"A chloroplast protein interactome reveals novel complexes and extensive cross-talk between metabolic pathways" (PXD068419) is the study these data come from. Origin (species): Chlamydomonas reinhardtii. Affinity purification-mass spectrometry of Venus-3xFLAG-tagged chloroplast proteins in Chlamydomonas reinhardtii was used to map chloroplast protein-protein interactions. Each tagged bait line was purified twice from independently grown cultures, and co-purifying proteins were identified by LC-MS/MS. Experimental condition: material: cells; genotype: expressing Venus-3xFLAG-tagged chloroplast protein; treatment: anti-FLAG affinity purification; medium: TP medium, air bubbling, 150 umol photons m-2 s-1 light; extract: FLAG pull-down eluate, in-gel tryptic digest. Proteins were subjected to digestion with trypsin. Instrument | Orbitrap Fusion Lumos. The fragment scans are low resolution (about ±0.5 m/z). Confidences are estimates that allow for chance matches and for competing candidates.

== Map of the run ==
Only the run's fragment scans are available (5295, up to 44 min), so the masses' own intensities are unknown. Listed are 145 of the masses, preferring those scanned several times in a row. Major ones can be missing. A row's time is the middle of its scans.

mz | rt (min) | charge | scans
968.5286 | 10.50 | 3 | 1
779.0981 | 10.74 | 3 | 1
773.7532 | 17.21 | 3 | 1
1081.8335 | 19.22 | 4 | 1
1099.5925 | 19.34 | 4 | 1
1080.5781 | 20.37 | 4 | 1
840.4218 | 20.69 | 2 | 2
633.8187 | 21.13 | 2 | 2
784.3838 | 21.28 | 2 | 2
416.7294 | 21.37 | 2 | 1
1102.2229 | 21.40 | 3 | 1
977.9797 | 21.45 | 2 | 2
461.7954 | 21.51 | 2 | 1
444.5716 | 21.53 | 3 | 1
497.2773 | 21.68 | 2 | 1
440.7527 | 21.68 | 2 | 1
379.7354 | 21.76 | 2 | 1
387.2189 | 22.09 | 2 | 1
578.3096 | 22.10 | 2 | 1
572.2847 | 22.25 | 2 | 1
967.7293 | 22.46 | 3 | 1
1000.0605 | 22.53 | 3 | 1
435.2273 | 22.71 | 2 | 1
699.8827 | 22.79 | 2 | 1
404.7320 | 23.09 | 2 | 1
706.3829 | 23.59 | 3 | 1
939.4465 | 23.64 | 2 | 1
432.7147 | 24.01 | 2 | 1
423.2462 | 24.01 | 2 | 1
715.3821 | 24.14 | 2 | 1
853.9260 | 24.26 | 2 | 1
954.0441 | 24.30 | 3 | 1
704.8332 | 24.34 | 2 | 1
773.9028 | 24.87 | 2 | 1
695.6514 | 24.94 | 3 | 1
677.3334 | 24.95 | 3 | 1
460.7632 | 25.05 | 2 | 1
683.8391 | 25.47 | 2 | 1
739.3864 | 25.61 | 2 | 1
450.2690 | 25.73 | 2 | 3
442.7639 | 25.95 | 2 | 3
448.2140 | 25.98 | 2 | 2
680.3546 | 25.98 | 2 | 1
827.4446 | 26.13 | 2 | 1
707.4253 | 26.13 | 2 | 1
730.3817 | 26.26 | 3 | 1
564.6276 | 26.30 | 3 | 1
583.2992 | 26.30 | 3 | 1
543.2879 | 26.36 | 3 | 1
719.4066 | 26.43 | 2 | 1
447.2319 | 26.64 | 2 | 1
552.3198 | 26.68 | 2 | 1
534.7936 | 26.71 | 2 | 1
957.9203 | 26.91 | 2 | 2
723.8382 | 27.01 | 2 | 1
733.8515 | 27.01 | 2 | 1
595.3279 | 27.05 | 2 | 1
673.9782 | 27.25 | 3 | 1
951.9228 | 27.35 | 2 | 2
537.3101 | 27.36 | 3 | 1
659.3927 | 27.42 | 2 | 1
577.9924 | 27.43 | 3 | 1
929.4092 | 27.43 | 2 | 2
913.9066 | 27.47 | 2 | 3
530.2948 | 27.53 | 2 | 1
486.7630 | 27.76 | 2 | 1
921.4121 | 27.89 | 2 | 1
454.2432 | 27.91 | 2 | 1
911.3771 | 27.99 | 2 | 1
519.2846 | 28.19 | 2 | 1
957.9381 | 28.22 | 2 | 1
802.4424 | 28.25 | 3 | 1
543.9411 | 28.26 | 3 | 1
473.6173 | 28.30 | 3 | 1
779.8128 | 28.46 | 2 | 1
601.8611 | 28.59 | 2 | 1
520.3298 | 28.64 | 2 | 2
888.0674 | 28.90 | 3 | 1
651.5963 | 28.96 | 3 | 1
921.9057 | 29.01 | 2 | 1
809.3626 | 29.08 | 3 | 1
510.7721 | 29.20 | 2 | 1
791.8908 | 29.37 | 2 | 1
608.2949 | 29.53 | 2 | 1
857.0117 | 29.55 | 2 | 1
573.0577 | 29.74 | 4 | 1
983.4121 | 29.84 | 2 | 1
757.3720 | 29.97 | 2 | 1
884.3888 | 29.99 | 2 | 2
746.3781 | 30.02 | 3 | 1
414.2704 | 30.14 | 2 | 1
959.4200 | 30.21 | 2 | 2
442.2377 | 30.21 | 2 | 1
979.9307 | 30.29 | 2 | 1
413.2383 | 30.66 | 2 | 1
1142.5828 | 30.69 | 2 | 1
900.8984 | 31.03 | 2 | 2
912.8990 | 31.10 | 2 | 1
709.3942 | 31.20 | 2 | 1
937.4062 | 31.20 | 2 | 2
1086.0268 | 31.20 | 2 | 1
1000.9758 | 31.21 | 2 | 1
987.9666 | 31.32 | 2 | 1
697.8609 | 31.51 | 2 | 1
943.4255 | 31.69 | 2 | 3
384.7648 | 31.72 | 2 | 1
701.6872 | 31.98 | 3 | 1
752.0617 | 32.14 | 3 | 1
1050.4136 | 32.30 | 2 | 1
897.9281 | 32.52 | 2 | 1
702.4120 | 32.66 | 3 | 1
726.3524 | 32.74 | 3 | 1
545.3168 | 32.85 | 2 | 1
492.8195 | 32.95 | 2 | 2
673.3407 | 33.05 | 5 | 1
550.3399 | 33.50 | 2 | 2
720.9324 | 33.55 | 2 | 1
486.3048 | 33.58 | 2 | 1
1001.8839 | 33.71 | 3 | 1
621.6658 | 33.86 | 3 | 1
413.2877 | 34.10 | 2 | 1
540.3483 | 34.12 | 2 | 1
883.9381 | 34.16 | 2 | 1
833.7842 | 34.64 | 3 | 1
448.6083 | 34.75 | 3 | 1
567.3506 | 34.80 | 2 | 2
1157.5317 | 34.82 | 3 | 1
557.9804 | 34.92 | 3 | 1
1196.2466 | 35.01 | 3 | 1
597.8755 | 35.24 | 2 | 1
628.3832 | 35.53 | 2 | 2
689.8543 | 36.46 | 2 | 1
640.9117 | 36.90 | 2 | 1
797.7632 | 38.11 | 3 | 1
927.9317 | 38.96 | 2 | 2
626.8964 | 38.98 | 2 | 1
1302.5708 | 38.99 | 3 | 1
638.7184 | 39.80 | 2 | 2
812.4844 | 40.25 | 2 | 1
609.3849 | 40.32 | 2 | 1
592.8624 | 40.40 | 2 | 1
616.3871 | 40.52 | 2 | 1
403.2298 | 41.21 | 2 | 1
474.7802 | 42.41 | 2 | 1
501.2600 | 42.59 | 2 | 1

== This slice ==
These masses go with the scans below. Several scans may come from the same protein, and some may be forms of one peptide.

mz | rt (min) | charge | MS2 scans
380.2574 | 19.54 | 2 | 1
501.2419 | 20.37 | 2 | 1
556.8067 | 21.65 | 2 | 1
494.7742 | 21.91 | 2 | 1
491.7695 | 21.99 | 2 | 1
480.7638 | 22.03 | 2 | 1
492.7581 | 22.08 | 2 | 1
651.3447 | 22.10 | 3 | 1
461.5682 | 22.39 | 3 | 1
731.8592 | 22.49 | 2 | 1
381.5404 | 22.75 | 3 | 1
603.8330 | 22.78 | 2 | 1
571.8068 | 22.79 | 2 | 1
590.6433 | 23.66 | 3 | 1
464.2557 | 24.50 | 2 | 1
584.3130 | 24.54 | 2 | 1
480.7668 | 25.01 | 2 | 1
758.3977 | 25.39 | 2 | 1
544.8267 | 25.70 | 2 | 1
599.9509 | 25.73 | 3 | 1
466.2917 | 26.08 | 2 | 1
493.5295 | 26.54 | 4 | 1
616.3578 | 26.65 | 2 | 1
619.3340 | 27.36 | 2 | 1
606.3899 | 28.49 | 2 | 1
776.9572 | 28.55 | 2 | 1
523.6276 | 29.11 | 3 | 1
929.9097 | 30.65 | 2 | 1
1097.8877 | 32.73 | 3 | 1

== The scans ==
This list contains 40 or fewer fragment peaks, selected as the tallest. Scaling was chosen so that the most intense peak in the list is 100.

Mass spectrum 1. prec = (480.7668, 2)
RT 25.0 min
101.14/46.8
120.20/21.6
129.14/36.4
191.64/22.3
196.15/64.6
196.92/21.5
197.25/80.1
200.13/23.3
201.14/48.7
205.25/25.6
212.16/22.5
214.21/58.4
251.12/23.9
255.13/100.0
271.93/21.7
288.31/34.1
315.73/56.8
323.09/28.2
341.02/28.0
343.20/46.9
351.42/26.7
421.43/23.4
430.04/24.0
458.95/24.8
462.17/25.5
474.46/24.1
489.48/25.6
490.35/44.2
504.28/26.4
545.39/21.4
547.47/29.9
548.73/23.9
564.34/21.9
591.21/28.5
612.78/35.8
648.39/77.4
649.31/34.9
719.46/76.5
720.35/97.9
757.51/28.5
Candidate peptides:
- QIAGTFAPR: firm, 99%
Source protein: Uncharacterized protein (CHLRE_03g145207v5, A0A2K3DV90)
Marked peaks:
a1	101.14
imm. F	120.20
a2	214.21
y3	343.20
y7-H2O++	351.42
y4	490.35
y6	648.39
y6 isotope	649.31
y7	719.46

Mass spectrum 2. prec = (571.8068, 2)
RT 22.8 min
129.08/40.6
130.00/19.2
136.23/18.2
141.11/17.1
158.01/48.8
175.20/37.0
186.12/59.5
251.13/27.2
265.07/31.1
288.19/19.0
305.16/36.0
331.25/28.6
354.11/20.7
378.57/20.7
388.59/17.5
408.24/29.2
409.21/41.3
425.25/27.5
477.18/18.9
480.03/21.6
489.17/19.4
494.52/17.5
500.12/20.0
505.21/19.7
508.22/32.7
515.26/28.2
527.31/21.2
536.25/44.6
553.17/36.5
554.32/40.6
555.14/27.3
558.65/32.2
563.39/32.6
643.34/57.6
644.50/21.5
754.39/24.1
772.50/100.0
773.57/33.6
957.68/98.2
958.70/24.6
Candidate peptides:
- NAGKEAFHLR: firm, 99%
Source protein: Uncharacterized protein (CHLRE_09g388200v5, A8IZK3)
Marked peaks:
a2	158.01
y1	175.20
b2	186.12
y2	288.19
b4-NH3	354.11
y3-NH3	408.24
y3	425.25
b5	500.12
y4-H2O or b6-NH3	554.32
y5	643.34
y5 isotope	644.50
y6-H2O	754.39
y6	772.50
y6 isotope	773.57
y8	957.68
y8 isotope	958.70

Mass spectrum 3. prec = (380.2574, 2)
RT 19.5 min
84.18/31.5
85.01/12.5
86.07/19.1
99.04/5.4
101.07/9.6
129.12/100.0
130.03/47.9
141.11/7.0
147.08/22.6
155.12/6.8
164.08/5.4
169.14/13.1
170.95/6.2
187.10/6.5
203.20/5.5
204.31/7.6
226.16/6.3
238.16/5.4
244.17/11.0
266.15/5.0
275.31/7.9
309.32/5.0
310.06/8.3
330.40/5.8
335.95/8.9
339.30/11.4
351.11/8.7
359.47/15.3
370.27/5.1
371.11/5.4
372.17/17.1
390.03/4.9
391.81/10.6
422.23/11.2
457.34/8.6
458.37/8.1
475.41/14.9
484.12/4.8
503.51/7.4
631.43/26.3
Candidate peptides:
- KGVSLKK: firm, 99%
Source protein: Nucleoplasmin-like domain-containing protein (CHLRE_12g551050v5, A0A2K3D658)
Marked peaks:
imm. L/I	86.07
a1	101.07
y1-H2O	129.12
y1	147.08
b2-NH3	169.14
y4++	238.16
y2	275.31
y3-H2O	370.27
b4	372.17
y4-H2O or a5	457.34
y4	475.41
y6	631.43

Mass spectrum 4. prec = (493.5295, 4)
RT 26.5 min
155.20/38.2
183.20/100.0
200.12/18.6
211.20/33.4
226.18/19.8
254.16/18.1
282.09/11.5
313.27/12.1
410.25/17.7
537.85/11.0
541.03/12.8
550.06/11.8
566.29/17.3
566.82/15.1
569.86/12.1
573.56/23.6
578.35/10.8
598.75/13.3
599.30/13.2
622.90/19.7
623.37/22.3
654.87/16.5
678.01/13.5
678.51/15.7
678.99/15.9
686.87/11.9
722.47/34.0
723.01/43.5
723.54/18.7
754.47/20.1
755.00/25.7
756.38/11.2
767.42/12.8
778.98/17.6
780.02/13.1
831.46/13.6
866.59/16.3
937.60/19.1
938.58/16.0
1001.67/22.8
Candidate peptides:
- GPVPLAQLGHAVQRPVGM[+15.9949]K: firm, 98%
Source protein: Nucleoplasmin-like domain-containing protein (CHLRE_12g551050v5, A0A2K3D658)
Marked peaks:
b2	155.20
b3	254.16
y10++	569.86
y16+++	573.56
y11++	598.75
y12++	654.87
y14++	754.47
y7	831.46
y9	1001.67

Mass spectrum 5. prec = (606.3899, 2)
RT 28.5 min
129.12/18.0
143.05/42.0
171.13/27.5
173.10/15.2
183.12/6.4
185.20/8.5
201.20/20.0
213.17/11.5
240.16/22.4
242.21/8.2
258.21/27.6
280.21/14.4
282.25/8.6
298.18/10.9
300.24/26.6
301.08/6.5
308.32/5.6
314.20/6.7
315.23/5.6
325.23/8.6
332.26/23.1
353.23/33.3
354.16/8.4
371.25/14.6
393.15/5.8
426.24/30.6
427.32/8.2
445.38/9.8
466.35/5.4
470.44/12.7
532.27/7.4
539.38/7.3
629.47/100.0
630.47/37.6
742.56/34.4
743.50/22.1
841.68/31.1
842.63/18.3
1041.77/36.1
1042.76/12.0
Candidate peptides:
- AVSLVLPSLKGK: firm, 99%
Source protein: Glyceraldehyde-3-phosphate dehydrogenase A, chloroplastic (GAPA, P50362)
Marked peaks:
y1-H2O	129.12
a2	143.05
b2	171.13
b3-H2O	240.16
b3	258.21
y3-H2O	314.20
y3	332.26
b4-H2O	353.23
b4-H2O isotope	354.16
b4	371.25
y4	445.38
b5	470.44
y5	532.27
y6	629.47
y6 isotope	630.47
y7	742.56
y8	841.68
y8 isotope	842.63
y10	1041.77
y10 isotope	1042.76

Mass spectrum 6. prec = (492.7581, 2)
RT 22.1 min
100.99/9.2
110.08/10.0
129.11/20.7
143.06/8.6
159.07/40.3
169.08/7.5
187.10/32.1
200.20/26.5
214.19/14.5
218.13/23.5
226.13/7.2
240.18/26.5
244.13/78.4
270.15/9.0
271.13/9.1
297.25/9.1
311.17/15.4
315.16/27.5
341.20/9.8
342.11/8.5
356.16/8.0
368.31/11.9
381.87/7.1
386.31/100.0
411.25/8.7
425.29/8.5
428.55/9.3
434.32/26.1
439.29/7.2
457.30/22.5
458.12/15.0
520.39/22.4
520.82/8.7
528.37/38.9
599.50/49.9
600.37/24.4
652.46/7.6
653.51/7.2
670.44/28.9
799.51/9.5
Candidate peptides:
- DAGAAAAAPAAK: firm, 99%
Source protein: tRNA-binding domain-containing protein (CHLRE_03g145967v5, A0A2K3DVD7)
Marked peaks:
y1-H2O	129.11
a2	159.07
b2-H2O	169.08
b2	187.10
y2-H2O	200.20
y2	218.13
b3-H2O	226.13
b3	244.13
y3-H2O	271.13
b4-H2O	297.25
b4	315.16
y4-H2O	368.31
y4	386.31
y5 or b6	457.30
y6	528.37
y7	599.50
y7 isotope	600.37
y8-H2O	652.46
y8	670.44

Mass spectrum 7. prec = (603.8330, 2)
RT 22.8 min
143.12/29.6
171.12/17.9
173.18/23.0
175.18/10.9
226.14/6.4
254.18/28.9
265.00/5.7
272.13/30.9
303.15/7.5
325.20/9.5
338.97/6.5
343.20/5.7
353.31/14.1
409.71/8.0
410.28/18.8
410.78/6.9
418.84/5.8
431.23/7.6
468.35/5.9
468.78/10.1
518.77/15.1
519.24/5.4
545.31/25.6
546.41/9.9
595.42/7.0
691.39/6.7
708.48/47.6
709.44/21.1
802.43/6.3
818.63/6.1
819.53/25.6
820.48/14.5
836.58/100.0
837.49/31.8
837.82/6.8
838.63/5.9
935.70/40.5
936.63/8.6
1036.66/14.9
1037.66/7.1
Candidate peptides:
- GLTVQYNKQR: firm, 99%
Source protein: ATP synthase gamma chain, chloroplastic (ATPC, P12113)
Marked peaks:
a2	143.12
b2	171.12
y1	175.18
b3-H2O	254.18
b3	272.13
y2	303.15
a4	343.20
b4-H2O	353.31
y6++	418.84
y3	431.23
y7++	468.35
y8++	518.77
y4	545.31
y4 isotope	546.41
y5-NH3	691.39
y5	708.48
y5 isotope	709.44
y6-NH3	819.53
y6-NH3 isotope	820.48
y6	836.58
y6 isotope	837.49
y7	935.70
y7 isotope	936.63
y8	1036.66
y8 isotope	1037.66

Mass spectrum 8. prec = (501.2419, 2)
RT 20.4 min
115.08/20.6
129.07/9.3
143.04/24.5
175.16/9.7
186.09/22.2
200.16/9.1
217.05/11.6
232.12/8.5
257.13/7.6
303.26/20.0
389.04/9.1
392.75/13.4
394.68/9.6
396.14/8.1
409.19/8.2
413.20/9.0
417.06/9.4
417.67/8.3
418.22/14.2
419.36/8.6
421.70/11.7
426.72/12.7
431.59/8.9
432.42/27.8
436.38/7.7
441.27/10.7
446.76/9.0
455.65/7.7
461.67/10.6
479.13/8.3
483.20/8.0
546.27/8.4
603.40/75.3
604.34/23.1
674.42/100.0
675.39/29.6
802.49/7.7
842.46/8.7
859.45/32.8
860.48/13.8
Candidate peptides:
- AGAGAAGDQQR: firm, 98%
Source protein: RAP domain-containing protein (CHLRE_13g588201v5, A0A2K3D0X0)
Marked peaks:
b2	129.07
y1	175.16
b3	200.16
b4	257.13
y2	303.26
y3-H2O	413.20
y4	546.27
y5	603.40
y5 isotope	604.34
y6	674.42
y6 isotope	675.39
y8	802.49

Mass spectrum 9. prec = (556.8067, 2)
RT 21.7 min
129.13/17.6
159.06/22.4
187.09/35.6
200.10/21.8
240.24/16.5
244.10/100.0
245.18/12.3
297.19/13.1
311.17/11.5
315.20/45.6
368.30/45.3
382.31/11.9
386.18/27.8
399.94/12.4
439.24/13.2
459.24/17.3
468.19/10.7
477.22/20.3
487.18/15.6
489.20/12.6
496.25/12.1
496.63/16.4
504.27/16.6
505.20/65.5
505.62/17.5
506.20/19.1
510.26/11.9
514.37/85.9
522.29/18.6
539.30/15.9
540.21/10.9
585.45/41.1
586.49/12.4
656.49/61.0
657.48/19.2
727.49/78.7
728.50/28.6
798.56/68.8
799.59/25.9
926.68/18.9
Relative to scan 6, the neutral mass is about 128.10 Da heavier. The peaks in common include scan 6's b2, b3 and b4. Shifted by that mass: scan 6's y4 to 514.37 (y5 here), y6 to 656.49 (y7 here), y7 to 727.49 (y8 here), y8 to 798.56 (y9 here).
Candidate peptides:
- DAGAAAAAPAAKK: firm, 99%
Source protein: tRNA-binding domain-containing protein (CHLRE_03g145967v5, A0A2K3DVD7)
Marked peaks:
y1-H2O	129.13
a2	159.06
b2	187.09
b3	244.10
b4-H2O	297.19
b4	315.20
b5-H2O	368.30
b5	386.18
y9++	399.94
b6-H2O	439.24
b7-H2O	510.26
y5	514.37
y6	585.45
y6 isotope	586.49
y7	656.49
y7 isotope	657.48
y8	727.49
y8 isotope	728.50
y9	798.56
y9 isotope	799.59
y11	926.68

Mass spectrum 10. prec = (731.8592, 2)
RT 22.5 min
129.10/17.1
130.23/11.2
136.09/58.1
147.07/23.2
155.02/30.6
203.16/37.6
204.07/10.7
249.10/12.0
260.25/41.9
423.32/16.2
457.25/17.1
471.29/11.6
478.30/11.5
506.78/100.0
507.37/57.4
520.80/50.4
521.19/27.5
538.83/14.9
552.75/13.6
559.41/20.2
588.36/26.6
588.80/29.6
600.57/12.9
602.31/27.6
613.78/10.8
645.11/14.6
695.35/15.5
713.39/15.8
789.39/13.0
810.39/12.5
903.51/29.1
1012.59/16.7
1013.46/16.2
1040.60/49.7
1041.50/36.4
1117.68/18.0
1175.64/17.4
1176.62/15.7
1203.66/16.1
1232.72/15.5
Candidate peptides:
- VMDSAERNHYIK: firm, 99%
Source protein: Uncharacterized protein (CHLRE_12g535851v5, A0A2K3D552)
Marked peaks:
y1-H2O	129.10
imm. Y	136.09
y1	147.07
a2	203.16
y2	260.25
y3	423.32
b9++	520.80
y9++	559.41
b10++	602.31
b7	789.39
b8	903.51
y8-H2O or a9	1012.59
b9	1040.60
b9 isotope	1041.50
y9	1117.68
a10	1175.64
b10	1203.66
y10	1232.72

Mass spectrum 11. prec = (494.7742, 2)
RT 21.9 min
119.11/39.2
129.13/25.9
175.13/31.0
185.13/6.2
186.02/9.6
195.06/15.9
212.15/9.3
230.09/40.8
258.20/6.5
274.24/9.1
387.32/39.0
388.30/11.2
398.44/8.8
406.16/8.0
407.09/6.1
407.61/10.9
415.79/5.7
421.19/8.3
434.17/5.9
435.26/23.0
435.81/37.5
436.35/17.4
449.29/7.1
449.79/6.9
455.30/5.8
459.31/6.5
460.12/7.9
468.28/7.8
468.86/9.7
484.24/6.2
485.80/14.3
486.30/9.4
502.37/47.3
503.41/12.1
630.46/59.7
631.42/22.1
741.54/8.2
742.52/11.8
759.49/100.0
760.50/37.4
Candidate peptides:
- TQEKDIVR: firm, 99%
Source protein: 60S ribosomal protein L7 (CHLRE_12g537800v5, A0A2K3D598)
Marked peaks:
y1	175.13
b2-H2O	212.15
b2	230.09
y2	274.24
y3	387.32
y3 isotope	388.30
y7-H2O++	435.26
a4	459.31
y4-H2O	484.24
p-H2O++	485.80
y4	502.37
y4 isotope	503.41
y5	630.46
y5 isotope	631.42
y6-H2O	741.54
y6-NH3	742.52
y6	759.49
y6 isotope	760.50

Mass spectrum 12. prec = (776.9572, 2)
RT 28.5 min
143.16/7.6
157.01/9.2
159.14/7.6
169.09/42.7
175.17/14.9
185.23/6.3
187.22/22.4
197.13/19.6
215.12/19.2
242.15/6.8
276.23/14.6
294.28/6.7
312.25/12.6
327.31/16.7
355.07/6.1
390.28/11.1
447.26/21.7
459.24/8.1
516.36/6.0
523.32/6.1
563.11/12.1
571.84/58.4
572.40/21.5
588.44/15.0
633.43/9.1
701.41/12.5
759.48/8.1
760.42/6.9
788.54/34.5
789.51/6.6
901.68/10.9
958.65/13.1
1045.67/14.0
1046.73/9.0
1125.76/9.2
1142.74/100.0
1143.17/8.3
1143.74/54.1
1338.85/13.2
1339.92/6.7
Candidate peptides:
- TLPVPSGISIEVKGR: firm, 99%
Source protein: Large ribosomal subunit protein uL6 alpha-beta domain-containing protein (CHLRE_12g494050v5, A8JDP4)
Marked peaks:
y1	175.17
a2	187.22
b2-H2O	197.13
b2	215.12
b3-H2O	294.28
b3	312.25
y4	459.24
y10++	523.32
y11-H2O++	563.11
y11++	571.84
y5	588.44
y6	701.41
y7	788.54
y7 isotope	789.51
y8	901.68
y9	958.65
y10	1045.67
y10 isotope	1046.73
y11-NH3	1125.76
y11	1142.74
y13	1338.85
y13 isotope	1339.92

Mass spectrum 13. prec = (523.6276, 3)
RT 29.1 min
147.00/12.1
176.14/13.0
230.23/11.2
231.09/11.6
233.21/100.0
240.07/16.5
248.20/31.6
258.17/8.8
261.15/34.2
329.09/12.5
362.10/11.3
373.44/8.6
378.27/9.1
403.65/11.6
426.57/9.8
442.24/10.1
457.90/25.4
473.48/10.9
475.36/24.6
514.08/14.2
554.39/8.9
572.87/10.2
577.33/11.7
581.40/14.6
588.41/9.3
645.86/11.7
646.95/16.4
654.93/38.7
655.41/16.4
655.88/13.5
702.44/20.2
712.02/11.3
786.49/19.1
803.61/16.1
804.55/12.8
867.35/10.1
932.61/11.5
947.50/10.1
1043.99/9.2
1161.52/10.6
Candidate peptides:
- FLFTEKTNLLNTK: firm, 99%
Source protein: Small ribosomal subunit protein uS2c (rps2, A0A218N8X3)
Marked peaks:
y1	147.00
y2-H2O	230.23
y2-NH3	231.09
a2	233.21
y2	248.20
b2	261.15
y3	362.10
y4	475.36
y10++	581.40
y5	588.41
y11-H2O++	645.86
y11++	654.93
y6	702.44
y7-NH3	786.49
y7	803.61
b7	867.35

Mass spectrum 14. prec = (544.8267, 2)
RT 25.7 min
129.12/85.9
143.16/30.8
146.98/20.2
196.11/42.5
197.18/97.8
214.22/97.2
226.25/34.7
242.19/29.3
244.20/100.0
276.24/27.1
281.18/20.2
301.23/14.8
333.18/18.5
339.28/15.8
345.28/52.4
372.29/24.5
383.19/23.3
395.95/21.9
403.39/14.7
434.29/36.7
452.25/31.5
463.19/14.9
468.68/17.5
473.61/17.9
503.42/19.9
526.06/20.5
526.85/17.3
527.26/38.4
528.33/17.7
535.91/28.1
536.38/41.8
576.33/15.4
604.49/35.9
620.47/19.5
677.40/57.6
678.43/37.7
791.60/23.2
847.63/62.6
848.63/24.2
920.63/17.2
Candidate peptides:
- QIGLGFKTPK: firm, 99%
Source protein: Small ribosomal subunit protein uS17 N-terminal domain-containing protein (CHLRE_12g514500v5, A8JHC3)
Marked peaks:
y1-H2O	129.12
a2	214.22
y2-H2O	226.25
b2	242.19
y2	244.20
b3-H2O	281.18
y6++	339.28
y3	345.28
y7++	395.95
b5-NH3	452.25
p-H2O++	535.91
y5	620.47
y6	677.40
y8	847.63
y8 isotope	848.63

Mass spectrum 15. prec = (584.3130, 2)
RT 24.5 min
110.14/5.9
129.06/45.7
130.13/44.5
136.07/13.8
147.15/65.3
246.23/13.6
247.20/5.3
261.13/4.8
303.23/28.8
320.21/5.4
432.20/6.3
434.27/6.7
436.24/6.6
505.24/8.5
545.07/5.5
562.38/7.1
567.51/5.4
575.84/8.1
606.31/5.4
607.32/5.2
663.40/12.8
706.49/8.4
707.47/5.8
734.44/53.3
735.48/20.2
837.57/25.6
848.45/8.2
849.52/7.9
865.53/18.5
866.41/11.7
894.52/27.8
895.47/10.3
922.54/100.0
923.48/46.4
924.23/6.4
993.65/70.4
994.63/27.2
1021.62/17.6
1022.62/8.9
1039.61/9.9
Candidate peptides:
- YRELTAMGVK: firm, 99%
Source protein: ATP synthase gamma chain, chloroplastic (ATPC, P12113)
Marked peaks:
y1-H2O	129.06
y1	147.15
y2	246.23
y3 or b2-NH3	303.23
b2	320.21
b3-NH3	432.20
y4	434.27
y5	505.24
b4	562.38
y6	606.31
b5	663.40
b6	734.44
b6 isotope	735.48
y8 or b7-NH3	848.45
b7	865.53
b7 isotope	866.41
a8	894.52
b8	922.54
b8 isotope	923.48
b9	1021.62
b9 isotope	1022.62

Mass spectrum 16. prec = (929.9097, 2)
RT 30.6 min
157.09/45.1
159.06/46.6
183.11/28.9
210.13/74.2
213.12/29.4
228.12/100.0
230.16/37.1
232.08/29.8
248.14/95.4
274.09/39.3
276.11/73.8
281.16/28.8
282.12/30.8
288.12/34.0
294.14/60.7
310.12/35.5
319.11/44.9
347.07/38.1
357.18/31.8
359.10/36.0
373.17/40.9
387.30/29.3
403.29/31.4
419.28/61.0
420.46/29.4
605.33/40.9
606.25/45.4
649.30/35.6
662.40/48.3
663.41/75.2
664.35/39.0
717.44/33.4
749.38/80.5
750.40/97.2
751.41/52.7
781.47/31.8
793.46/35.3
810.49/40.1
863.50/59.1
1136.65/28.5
Candidate peptides: no confident match

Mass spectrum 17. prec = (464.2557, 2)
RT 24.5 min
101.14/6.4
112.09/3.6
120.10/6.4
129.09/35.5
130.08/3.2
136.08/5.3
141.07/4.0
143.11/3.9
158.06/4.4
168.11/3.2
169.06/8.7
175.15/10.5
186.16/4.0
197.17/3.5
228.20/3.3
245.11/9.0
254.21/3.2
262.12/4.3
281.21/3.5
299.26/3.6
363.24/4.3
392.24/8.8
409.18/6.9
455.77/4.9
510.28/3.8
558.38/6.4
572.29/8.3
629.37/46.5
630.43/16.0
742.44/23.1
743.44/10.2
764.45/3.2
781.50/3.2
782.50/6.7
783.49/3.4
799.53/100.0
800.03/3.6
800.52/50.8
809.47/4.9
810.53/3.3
Candidate peptides:
- KGLGYFSR: firm, 99%
Source protein: ATP synthase subunit a, chloroplastic (atpI, O63075)
Marked peaks:
a1	101.14
imm. F	120.10
imm. Y	136.08
b2-H2O	168.11
b2-NH3	169.06
y1	175.15
b2	186.16
y2-NH3	245.11
y2	262.12
b3-H2O	281.21
b3	299.26
y3-NH3	392.24
y3	409.18
y4	572.29
y5	629.37
y5 isotope	630.43
y6	742.44
y6 isotope	743.44
y7-H2O	781.50
y7-NH3	782.50
y7-NH3 isotope	783.49
y7	799.53

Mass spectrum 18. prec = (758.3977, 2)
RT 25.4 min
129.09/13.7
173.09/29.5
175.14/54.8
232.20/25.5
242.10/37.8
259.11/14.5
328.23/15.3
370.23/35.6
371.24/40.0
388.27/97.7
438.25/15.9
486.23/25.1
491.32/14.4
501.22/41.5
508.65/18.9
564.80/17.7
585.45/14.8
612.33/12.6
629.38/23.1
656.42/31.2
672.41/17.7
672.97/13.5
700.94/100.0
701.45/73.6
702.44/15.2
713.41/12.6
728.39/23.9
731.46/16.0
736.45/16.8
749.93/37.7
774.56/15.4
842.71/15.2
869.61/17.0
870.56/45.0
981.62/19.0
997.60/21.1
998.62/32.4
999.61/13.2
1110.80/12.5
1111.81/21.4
Candidate peptides:
- DGSQLQLTAVDGRR: firm, 99%
Source protein: AAA+ ATPase domain-containing protein (CHLRE_12g485800v5, A8IL08)
Marked peaks:
b2	173.09
y1	175.14
a3	232.20
b3-H2O	242.10
y3-H2O or b4-H2O	370.23
b4-NH3 or y3-NH3	371.24
y3	388.27
y4-NH3	486.23
b5	501.22
y9++	508.65
y10++	564.80
b6-NH3	612.33
b6	629.38
y6-NH3	656.42
y12++	672.41
y13++	700.94
y7	774.56
y8-H2O	869.61
y9-H2O	997.60

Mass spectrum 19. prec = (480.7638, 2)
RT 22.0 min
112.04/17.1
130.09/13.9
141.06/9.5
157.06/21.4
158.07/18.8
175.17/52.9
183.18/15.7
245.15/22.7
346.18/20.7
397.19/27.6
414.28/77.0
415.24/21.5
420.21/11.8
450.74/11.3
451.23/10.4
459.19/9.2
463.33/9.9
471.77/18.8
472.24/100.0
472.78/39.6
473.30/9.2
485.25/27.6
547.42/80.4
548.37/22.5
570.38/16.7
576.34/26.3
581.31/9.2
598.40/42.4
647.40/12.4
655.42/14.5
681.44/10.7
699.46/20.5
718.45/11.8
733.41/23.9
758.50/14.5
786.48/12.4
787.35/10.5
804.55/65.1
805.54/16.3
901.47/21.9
Candidate peptides:
- RAADALTSR: firm, 99%
Source protein: 60S ribosomal protein L7 (CHLRE_12g537800v5, A0A2K3D598)
Marked peaks:
y1	175.17
y2-NH3	245.15
b4-NH3	397.19
b4	414.28
b4 isotope	415.24
p-H2O++	472.24
b5	485.25
y5	547.42
y5 isotope	548.37
a6	570.38
b6-NH3	581.31
b6	598.40
b7-H2O	681.44
b7	699.46
y7	733.41
a8	758.50
b8	786.48
y8	804.55
y8 isotope	805.54

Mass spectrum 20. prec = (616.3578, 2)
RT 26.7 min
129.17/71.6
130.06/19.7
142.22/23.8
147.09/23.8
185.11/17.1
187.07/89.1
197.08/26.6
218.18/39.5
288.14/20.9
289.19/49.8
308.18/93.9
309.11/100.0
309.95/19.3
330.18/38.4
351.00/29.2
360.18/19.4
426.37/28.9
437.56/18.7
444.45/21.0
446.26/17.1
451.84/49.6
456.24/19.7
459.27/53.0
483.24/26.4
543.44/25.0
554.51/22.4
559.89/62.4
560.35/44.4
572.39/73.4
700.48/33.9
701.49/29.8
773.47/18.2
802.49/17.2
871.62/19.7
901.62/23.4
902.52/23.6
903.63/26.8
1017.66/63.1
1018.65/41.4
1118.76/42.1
Candidate peptides:
- ITDAMKLVAAAK: firm, 99%
Source protein: ATP synthase gamma chain, chloroplastic (ATPC, P12113)
Marked peaks:
y1-H2O	129.17
y1	147.09
a2	187.07
b2-H2O	197.08
y2	218.18
y3	289.19
b3	330.18
y7++	351.00
y4	360.18
y9++	451.84
y5	459.27
b11++	543.44
y11++	559.89
y6	572.39
y7	700.48
b7	773.47
y9	902.52
y10	1017.66
y10 isotope	1018.65
y11	1118.76

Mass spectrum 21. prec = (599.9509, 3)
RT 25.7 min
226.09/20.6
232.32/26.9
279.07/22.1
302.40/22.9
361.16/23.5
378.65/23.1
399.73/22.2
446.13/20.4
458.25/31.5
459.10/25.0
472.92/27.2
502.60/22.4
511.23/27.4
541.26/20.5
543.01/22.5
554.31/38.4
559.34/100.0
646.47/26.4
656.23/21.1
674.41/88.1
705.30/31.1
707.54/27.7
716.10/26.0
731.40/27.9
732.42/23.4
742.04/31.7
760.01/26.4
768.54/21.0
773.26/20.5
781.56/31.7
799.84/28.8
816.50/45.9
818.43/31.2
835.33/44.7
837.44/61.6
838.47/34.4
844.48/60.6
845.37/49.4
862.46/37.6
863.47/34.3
Candidate peptides:
- EADGRYGLVYDTPEGR: firm, 99%
Source protein: Protoporphyrinogen oxidase (Ppx1, Q9T0P9)
Marked peaks:
y2	232.32
y3	361.16
y4	458.25
b5-H2O	511.23
y5-H2O	541.26
y5	559.34
y6	674.41
b7-H2O	731.40
y13++	742.04
y14++	799.84
y15++	835.33
y7	837.44
y7 isotope	838.47
b8	862.46

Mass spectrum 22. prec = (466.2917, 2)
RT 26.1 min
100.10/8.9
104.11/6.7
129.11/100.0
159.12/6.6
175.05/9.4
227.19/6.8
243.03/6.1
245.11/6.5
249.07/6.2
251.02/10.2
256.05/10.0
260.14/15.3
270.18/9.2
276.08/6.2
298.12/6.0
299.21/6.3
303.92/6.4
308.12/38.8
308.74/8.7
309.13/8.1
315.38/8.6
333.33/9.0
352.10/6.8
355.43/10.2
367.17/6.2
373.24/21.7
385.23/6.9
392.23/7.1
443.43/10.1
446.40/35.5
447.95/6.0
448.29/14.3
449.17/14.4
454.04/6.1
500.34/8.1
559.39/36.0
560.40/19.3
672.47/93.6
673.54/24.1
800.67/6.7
Candidate peptides:
- MKLLLASR: firm, 98%
Source protein: Large ribosomal subunit protein uL6 alpha-beta domain-containing protein (CHLRE_12g494050v5, A8JDP4)
Marked peaks:
y1	175.05
b2-NH3	243.03
y2-NH3	245.11
b2	260.14
y3	333.33
b3	373.24
y4	446.40
y5	559.39
y6	672.47
y6 isotope	673.54
y7	800.67

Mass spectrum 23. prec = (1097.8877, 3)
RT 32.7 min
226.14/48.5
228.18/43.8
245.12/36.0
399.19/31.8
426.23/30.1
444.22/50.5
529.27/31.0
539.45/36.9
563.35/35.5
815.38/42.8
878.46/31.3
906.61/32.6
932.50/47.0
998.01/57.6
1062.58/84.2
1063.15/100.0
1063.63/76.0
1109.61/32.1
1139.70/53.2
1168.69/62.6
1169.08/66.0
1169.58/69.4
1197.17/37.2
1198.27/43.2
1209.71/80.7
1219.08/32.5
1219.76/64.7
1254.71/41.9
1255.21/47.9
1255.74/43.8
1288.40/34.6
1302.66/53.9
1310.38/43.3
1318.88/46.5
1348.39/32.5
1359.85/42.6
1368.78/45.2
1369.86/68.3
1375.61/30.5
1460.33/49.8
Candidate peptides:
- GSVEAIVQATPDEVSSENRLAPYSEVFGLAR: good, 90%
Source protein: Chlorophyll a-b binding protein CP29 (Lhcb4, Q93WD2)
Marked peaks:
y2-H2O	228.18
b5	444.22
y5	563.35
y8	878.46
y18++	998.01
y19++	1062.58
b12 or y21++	1168.69
y11	1209.71
y22++	1219.08
y23++	1254.71
y24++	1318.88
y27++	1460.33

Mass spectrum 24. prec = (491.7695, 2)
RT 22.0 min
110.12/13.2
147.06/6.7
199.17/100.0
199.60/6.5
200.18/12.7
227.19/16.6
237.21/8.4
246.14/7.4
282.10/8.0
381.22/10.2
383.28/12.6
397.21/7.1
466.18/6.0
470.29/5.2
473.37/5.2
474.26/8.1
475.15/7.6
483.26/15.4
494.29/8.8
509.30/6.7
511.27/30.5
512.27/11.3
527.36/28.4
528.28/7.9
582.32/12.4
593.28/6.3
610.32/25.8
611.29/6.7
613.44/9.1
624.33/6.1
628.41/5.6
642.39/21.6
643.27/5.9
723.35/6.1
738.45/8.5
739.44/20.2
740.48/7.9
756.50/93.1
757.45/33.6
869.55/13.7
Candidate peptides:
- LINDGSHVK: firm, 99%
Source protein: Uncharacterized protein (CHLRE_09g388200v5, A8IZK3)
Marked peaks:
imm. H	110.12
y1	147.06
a2	199.17
b2	227.19
y2	246.14
y3	383.28
y4	470.29
y5-H2O	509.30
y5	527.36
y5 isotope	528.28
b6-H2O	582.32
y6-H2O	624.33
y6	642.39
y6 isotope	643.27
y7-H2O	738.45
y7-NH3	739.44
y7-NH3 isotope	740.48
y7	756.50
y7 isotope	757.45
y8	869.55

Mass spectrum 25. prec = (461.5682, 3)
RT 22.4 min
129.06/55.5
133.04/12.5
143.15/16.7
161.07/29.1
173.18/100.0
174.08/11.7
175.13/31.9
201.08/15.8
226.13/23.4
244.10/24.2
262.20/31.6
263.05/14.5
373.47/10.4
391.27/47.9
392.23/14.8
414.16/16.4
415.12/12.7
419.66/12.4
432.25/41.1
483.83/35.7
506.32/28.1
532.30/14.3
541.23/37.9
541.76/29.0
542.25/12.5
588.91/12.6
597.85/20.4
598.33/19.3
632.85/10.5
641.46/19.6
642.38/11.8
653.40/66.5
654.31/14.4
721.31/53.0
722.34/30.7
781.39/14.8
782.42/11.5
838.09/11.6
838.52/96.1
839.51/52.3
Candidate peptides:
- TSLDKGKFDESR: firm, 99%
Source protein: Uncharacterized protein (CHLRE_06g294950v5, A0A2K3DQI2)
Marked peaks:
a2	161.07
y1	175.13
y2	262.20
y3	391.27
y3 isotope	392.23
y7++	419.66
y8++	483.83
y4	506.32
y9-H2O++	532.30
y9++	541.23
y10-H2O++	588.91
y10++	597.85
y11++	641.46
y5	653.40
y5 isotope	654.31
y6	781.39
y7	838.52
y7 isotope	839.51

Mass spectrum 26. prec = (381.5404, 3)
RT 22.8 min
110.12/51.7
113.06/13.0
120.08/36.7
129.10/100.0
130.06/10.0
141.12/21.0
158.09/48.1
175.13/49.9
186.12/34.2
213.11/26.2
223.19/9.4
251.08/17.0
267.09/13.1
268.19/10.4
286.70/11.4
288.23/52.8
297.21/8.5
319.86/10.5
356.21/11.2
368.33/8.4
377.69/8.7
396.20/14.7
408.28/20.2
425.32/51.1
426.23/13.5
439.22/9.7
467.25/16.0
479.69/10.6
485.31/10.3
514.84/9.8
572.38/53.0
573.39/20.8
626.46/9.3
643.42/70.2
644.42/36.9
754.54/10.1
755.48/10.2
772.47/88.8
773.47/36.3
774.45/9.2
The same neutral mass as scan 2, in a different charge state and at about the same time. Recurring here: scan 2's b2, y1, y2, y3, y5 and y6.
Candidate peptides:
- NAGKEAFHLR: firm, 99%
Source protein: Uncharacterized protein (CHLRE_09g388200v5, A8IZK3)
Marked peaks:
imm. H	110.12
imm. F	120.08
a2	158.09
y1	175.13
b2	186.12
b5++	251.08
y2	288.23
y3-NH3	408.28
y3	425.32
y3 isotope	426.23
y8++	479.69
y9++	514.84
y4	572.38
y4 isotope	573.39
y5	643.42
y5 isotope	644.42
y6-NH3	755.48
y6	772.47
y6 isotope	773.47

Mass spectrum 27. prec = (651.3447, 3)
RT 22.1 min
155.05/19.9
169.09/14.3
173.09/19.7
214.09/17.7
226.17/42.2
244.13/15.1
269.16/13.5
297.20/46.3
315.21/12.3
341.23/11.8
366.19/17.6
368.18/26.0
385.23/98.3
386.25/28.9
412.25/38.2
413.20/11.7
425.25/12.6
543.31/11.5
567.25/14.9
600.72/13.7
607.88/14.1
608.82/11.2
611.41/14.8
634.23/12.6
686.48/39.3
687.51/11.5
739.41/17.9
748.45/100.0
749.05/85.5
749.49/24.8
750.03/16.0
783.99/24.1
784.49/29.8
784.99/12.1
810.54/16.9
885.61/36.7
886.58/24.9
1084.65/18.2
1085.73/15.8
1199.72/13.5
Candidate peptides:
- AAATAAPGAADAKGAAPAAGKDK: good, 90%
Source protein: tRNA-binding domain-containing protein (CHLRE_03g145967v5, A0A2K3DVD7)
Marked peaks:
b3	214.09
y2-H2O	244.13
b4-H2O	297.20
b4	315.21
b5-H2O	368.18
y13++	600.72
b8	611.41
b16++	634.23
y7	686.48
y7 isotope	687.51
y8-H2O or y17-H2O++	739.41
y17++	748.45
y18++	783.99
y9-H2O or y19-H2O++	810.54
y10	885.61
y10 isotope	886.58
y12	1084.65
y12 isotope	1085.73
y13	1199.72

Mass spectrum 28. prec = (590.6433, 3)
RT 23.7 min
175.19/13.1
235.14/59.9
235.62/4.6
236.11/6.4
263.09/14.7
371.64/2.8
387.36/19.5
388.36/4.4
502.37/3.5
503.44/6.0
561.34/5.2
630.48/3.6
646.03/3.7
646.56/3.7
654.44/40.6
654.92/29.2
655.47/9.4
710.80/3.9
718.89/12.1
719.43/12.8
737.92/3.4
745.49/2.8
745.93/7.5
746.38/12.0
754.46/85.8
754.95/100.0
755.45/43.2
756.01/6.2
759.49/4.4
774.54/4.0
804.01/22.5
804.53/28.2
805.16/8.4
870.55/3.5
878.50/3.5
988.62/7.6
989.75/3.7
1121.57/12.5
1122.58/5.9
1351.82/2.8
Compared with scan 11, the neutral mass is about 781.37 Da heavier. Shared peaks include that scan's y1, y3, y4, y5 and y6.
Candidate peptides:
- YVAEYRTQEKDIVR: firm, 99%
Source protein: 60S ribosomal protein L7 (CHLRE_12g537800v5, A0A2K3D598)
Marked peaks:
y1	175.19
a2	235.14
b2	263.09
y3	387.36
y3 isotope	388.36
y4	502.37
y12+++	503.44
y5	630.48
y10++	654.44
y11++	718.89
y12-H2O++	745.49
y12++	754.46
y6	759.49
y13++	804.01
y7-NH3	870.55
y8	988.62
y8 isotope	989.75

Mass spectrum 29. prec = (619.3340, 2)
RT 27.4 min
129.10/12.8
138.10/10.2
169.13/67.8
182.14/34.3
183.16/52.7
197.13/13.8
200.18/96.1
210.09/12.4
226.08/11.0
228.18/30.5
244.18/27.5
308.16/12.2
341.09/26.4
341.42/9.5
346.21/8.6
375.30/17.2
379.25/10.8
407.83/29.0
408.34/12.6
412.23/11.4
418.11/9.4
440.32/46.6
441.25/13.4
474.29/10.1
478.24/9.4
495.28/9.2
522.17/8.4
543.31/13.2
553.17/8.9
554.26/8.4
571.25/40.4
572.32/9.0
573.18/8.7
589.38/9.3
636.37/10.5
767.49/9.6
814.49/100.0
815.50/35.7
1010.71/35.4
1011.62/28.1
Candidate peptides:
- QVPVPQDVMPK: firm, 99%
Source protein: Uncharacterized protein (CHLRE_10g444500v5, A8IHY1)
Marked peaks:
y1-H2O	129.10
a2	200.18
b2-H2O	210.09
b2	228.18
y2	244.18
b3-NH3	308.16
y3	375.30
y7++	407.83
y4	474.29
y5	589.38
y7	814.49
y7 isotope	815.50
y9	1010.71
y9 isotope	1011.62

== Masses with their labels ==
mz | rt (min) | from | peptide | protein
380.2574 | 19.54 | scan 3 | KGVSLKK | Nucleoplasmin-like domain-containing protein (A0A2K3D658)
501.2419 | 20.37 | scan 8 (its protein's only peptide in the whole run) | AGAGAAGDQQR | RAP domain-containing protein (A0A2K3D0X0) (rests on one peptide)
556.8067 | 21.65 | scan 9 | DAGAAAAAPAAKK | tRNA-binding domain-containing protein (A0A2K3DVD7)
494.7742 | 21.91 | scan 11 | TQEKDIVR | 60S ribosomal protein L7 (A0A2K3D598)
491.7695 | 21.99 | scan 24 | LINDGSHVK | Uncharacterized protein (A8IZK3)
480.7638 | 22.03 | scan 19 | RAADALTSR | 60S ribosomal protein L7 (A0A2K3D598)
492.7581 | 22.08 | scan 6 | DAGAAAAAPAAK | tRNA-binding domain-containing protein (A0A2K3DVD7)
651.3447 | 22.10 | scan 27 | AAATAAPGAADAKGAAPAAGKDK | tRNA-binding domain-containing protein (A0A2K3DVD7)
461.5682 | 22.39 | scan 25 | TSLDKGKFDESR | Uncharacterized protein (A0A2K3DQI2)
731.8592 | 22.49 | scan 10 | VMDSAERNHYIK | Uncharacterized protein (A0A2K3D552)
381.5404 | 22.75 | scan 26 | NAGKEAFHLR | Uncharacterized protein (A8IZK3)
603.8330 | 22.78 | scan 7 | GLTVQYNKQR | ATPC
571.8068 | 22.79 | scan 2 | NAGKEAFHLR | Uncharacterized protein (A8IZK3)
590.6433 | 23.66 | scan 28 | YVAEYRTQEKDIVR | 60S ribosomal protein L7 (A0A2K3D598)
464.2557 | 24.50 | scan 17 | KGLGYFSR | atpI
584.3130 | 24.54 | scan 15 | YRELTAMGVK | ATPC
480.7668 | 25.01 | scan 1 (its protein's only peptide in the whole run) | QIAGTFAPR | Uncharacterized protein (A0A2K3DV90) (rests on one peptide)
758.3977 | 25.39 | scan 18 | DGSQLQLTAVDGRR | AAA+ ATPase domain-containing protein (A8IL08)
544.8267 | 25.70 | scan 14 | QIGLGFKTPK | Small ribosomal subunit protein uS17 N-terminal domain-containing protein (A8JHC3)
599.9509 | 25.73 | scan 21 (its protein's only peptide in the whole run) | EADGRYGLVYDTPEGR | Ppx1 (rests on one peptide)
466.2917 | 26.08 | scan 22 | MKLLLASR | Large ribosomal subunit protein uL6 alpha-beta domain-containing protein (A8JDP4)
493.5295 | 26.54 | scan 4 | GPVPLAQLGHAVQRPVGM[+15.9949]K | Nucleoplasmin-like domain-containing protein (A0A2K3D658)
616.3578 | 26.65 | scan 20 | ITDAMKLVAAAK | ATPC
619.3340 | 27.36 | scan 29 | QVPVPQDVMPK | Uncharacterized protein (A8IHY1)
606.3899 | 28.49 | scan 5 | AVSLVLPSLKGK | GAPA
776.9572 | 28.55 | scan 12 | TLPVPSGISIEVKGR | Large ribosomal subunit protein uL6 alpha-beta domain-containing protein (A8JDP4)
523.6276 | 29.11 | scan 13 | FLFTEKTNLLNTK | rps2
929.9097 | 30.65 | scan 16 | no label | -
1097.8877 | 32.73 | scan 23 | GSVEAIVQATPDEVSSENRLAPYSEVFGLAR | Lhcb4

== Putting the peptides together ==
- Scans 2, 24 and 26: 2 peptides of Uncharacterized protein (CHLRE_09g388200v5, A8IZK3). These scans cover residues 79-88 and 190-198 of its 230 residues.
- Scans 3 and 4: 2 peptides of Nucleoplasmin-like domain-containing protein (CHLRE_12g551050v5, A0A2K3D658). These scans cover residues 329-347 and 370-376 of its 382 residues.
- Scans 6, 9 and 27: 3 peptides of tRNA-binding domain-containing protein (CHLRE_03g145967v5, A0A2K3DVD7). These scans cover residues 178-200 and 256-268 of its 443 residues.
- Scans 7, 15 and 20: 3 peptides of ATP synthase gamma chain, chloroplastic (ATPC, P12113). These scans cover residues 53-64, 138-147 and 329-338 of its 358 residues.
- Scans 11, 19 and 28: 3 peptides of 60S ribosomal protein L7 (CHLRE_12g537800v5, A0A2K3D598). These scans cover residues 23-31 and 48-61 of its 239 residues.
- Scans 12 and 22: 2 peptides of Large ribosomal subunit protein uL6 alpha-beta domain-containing protein (CHLRE_12g494050v5, A8JDP4). These scans cover residues 1-23 of its 191 residues.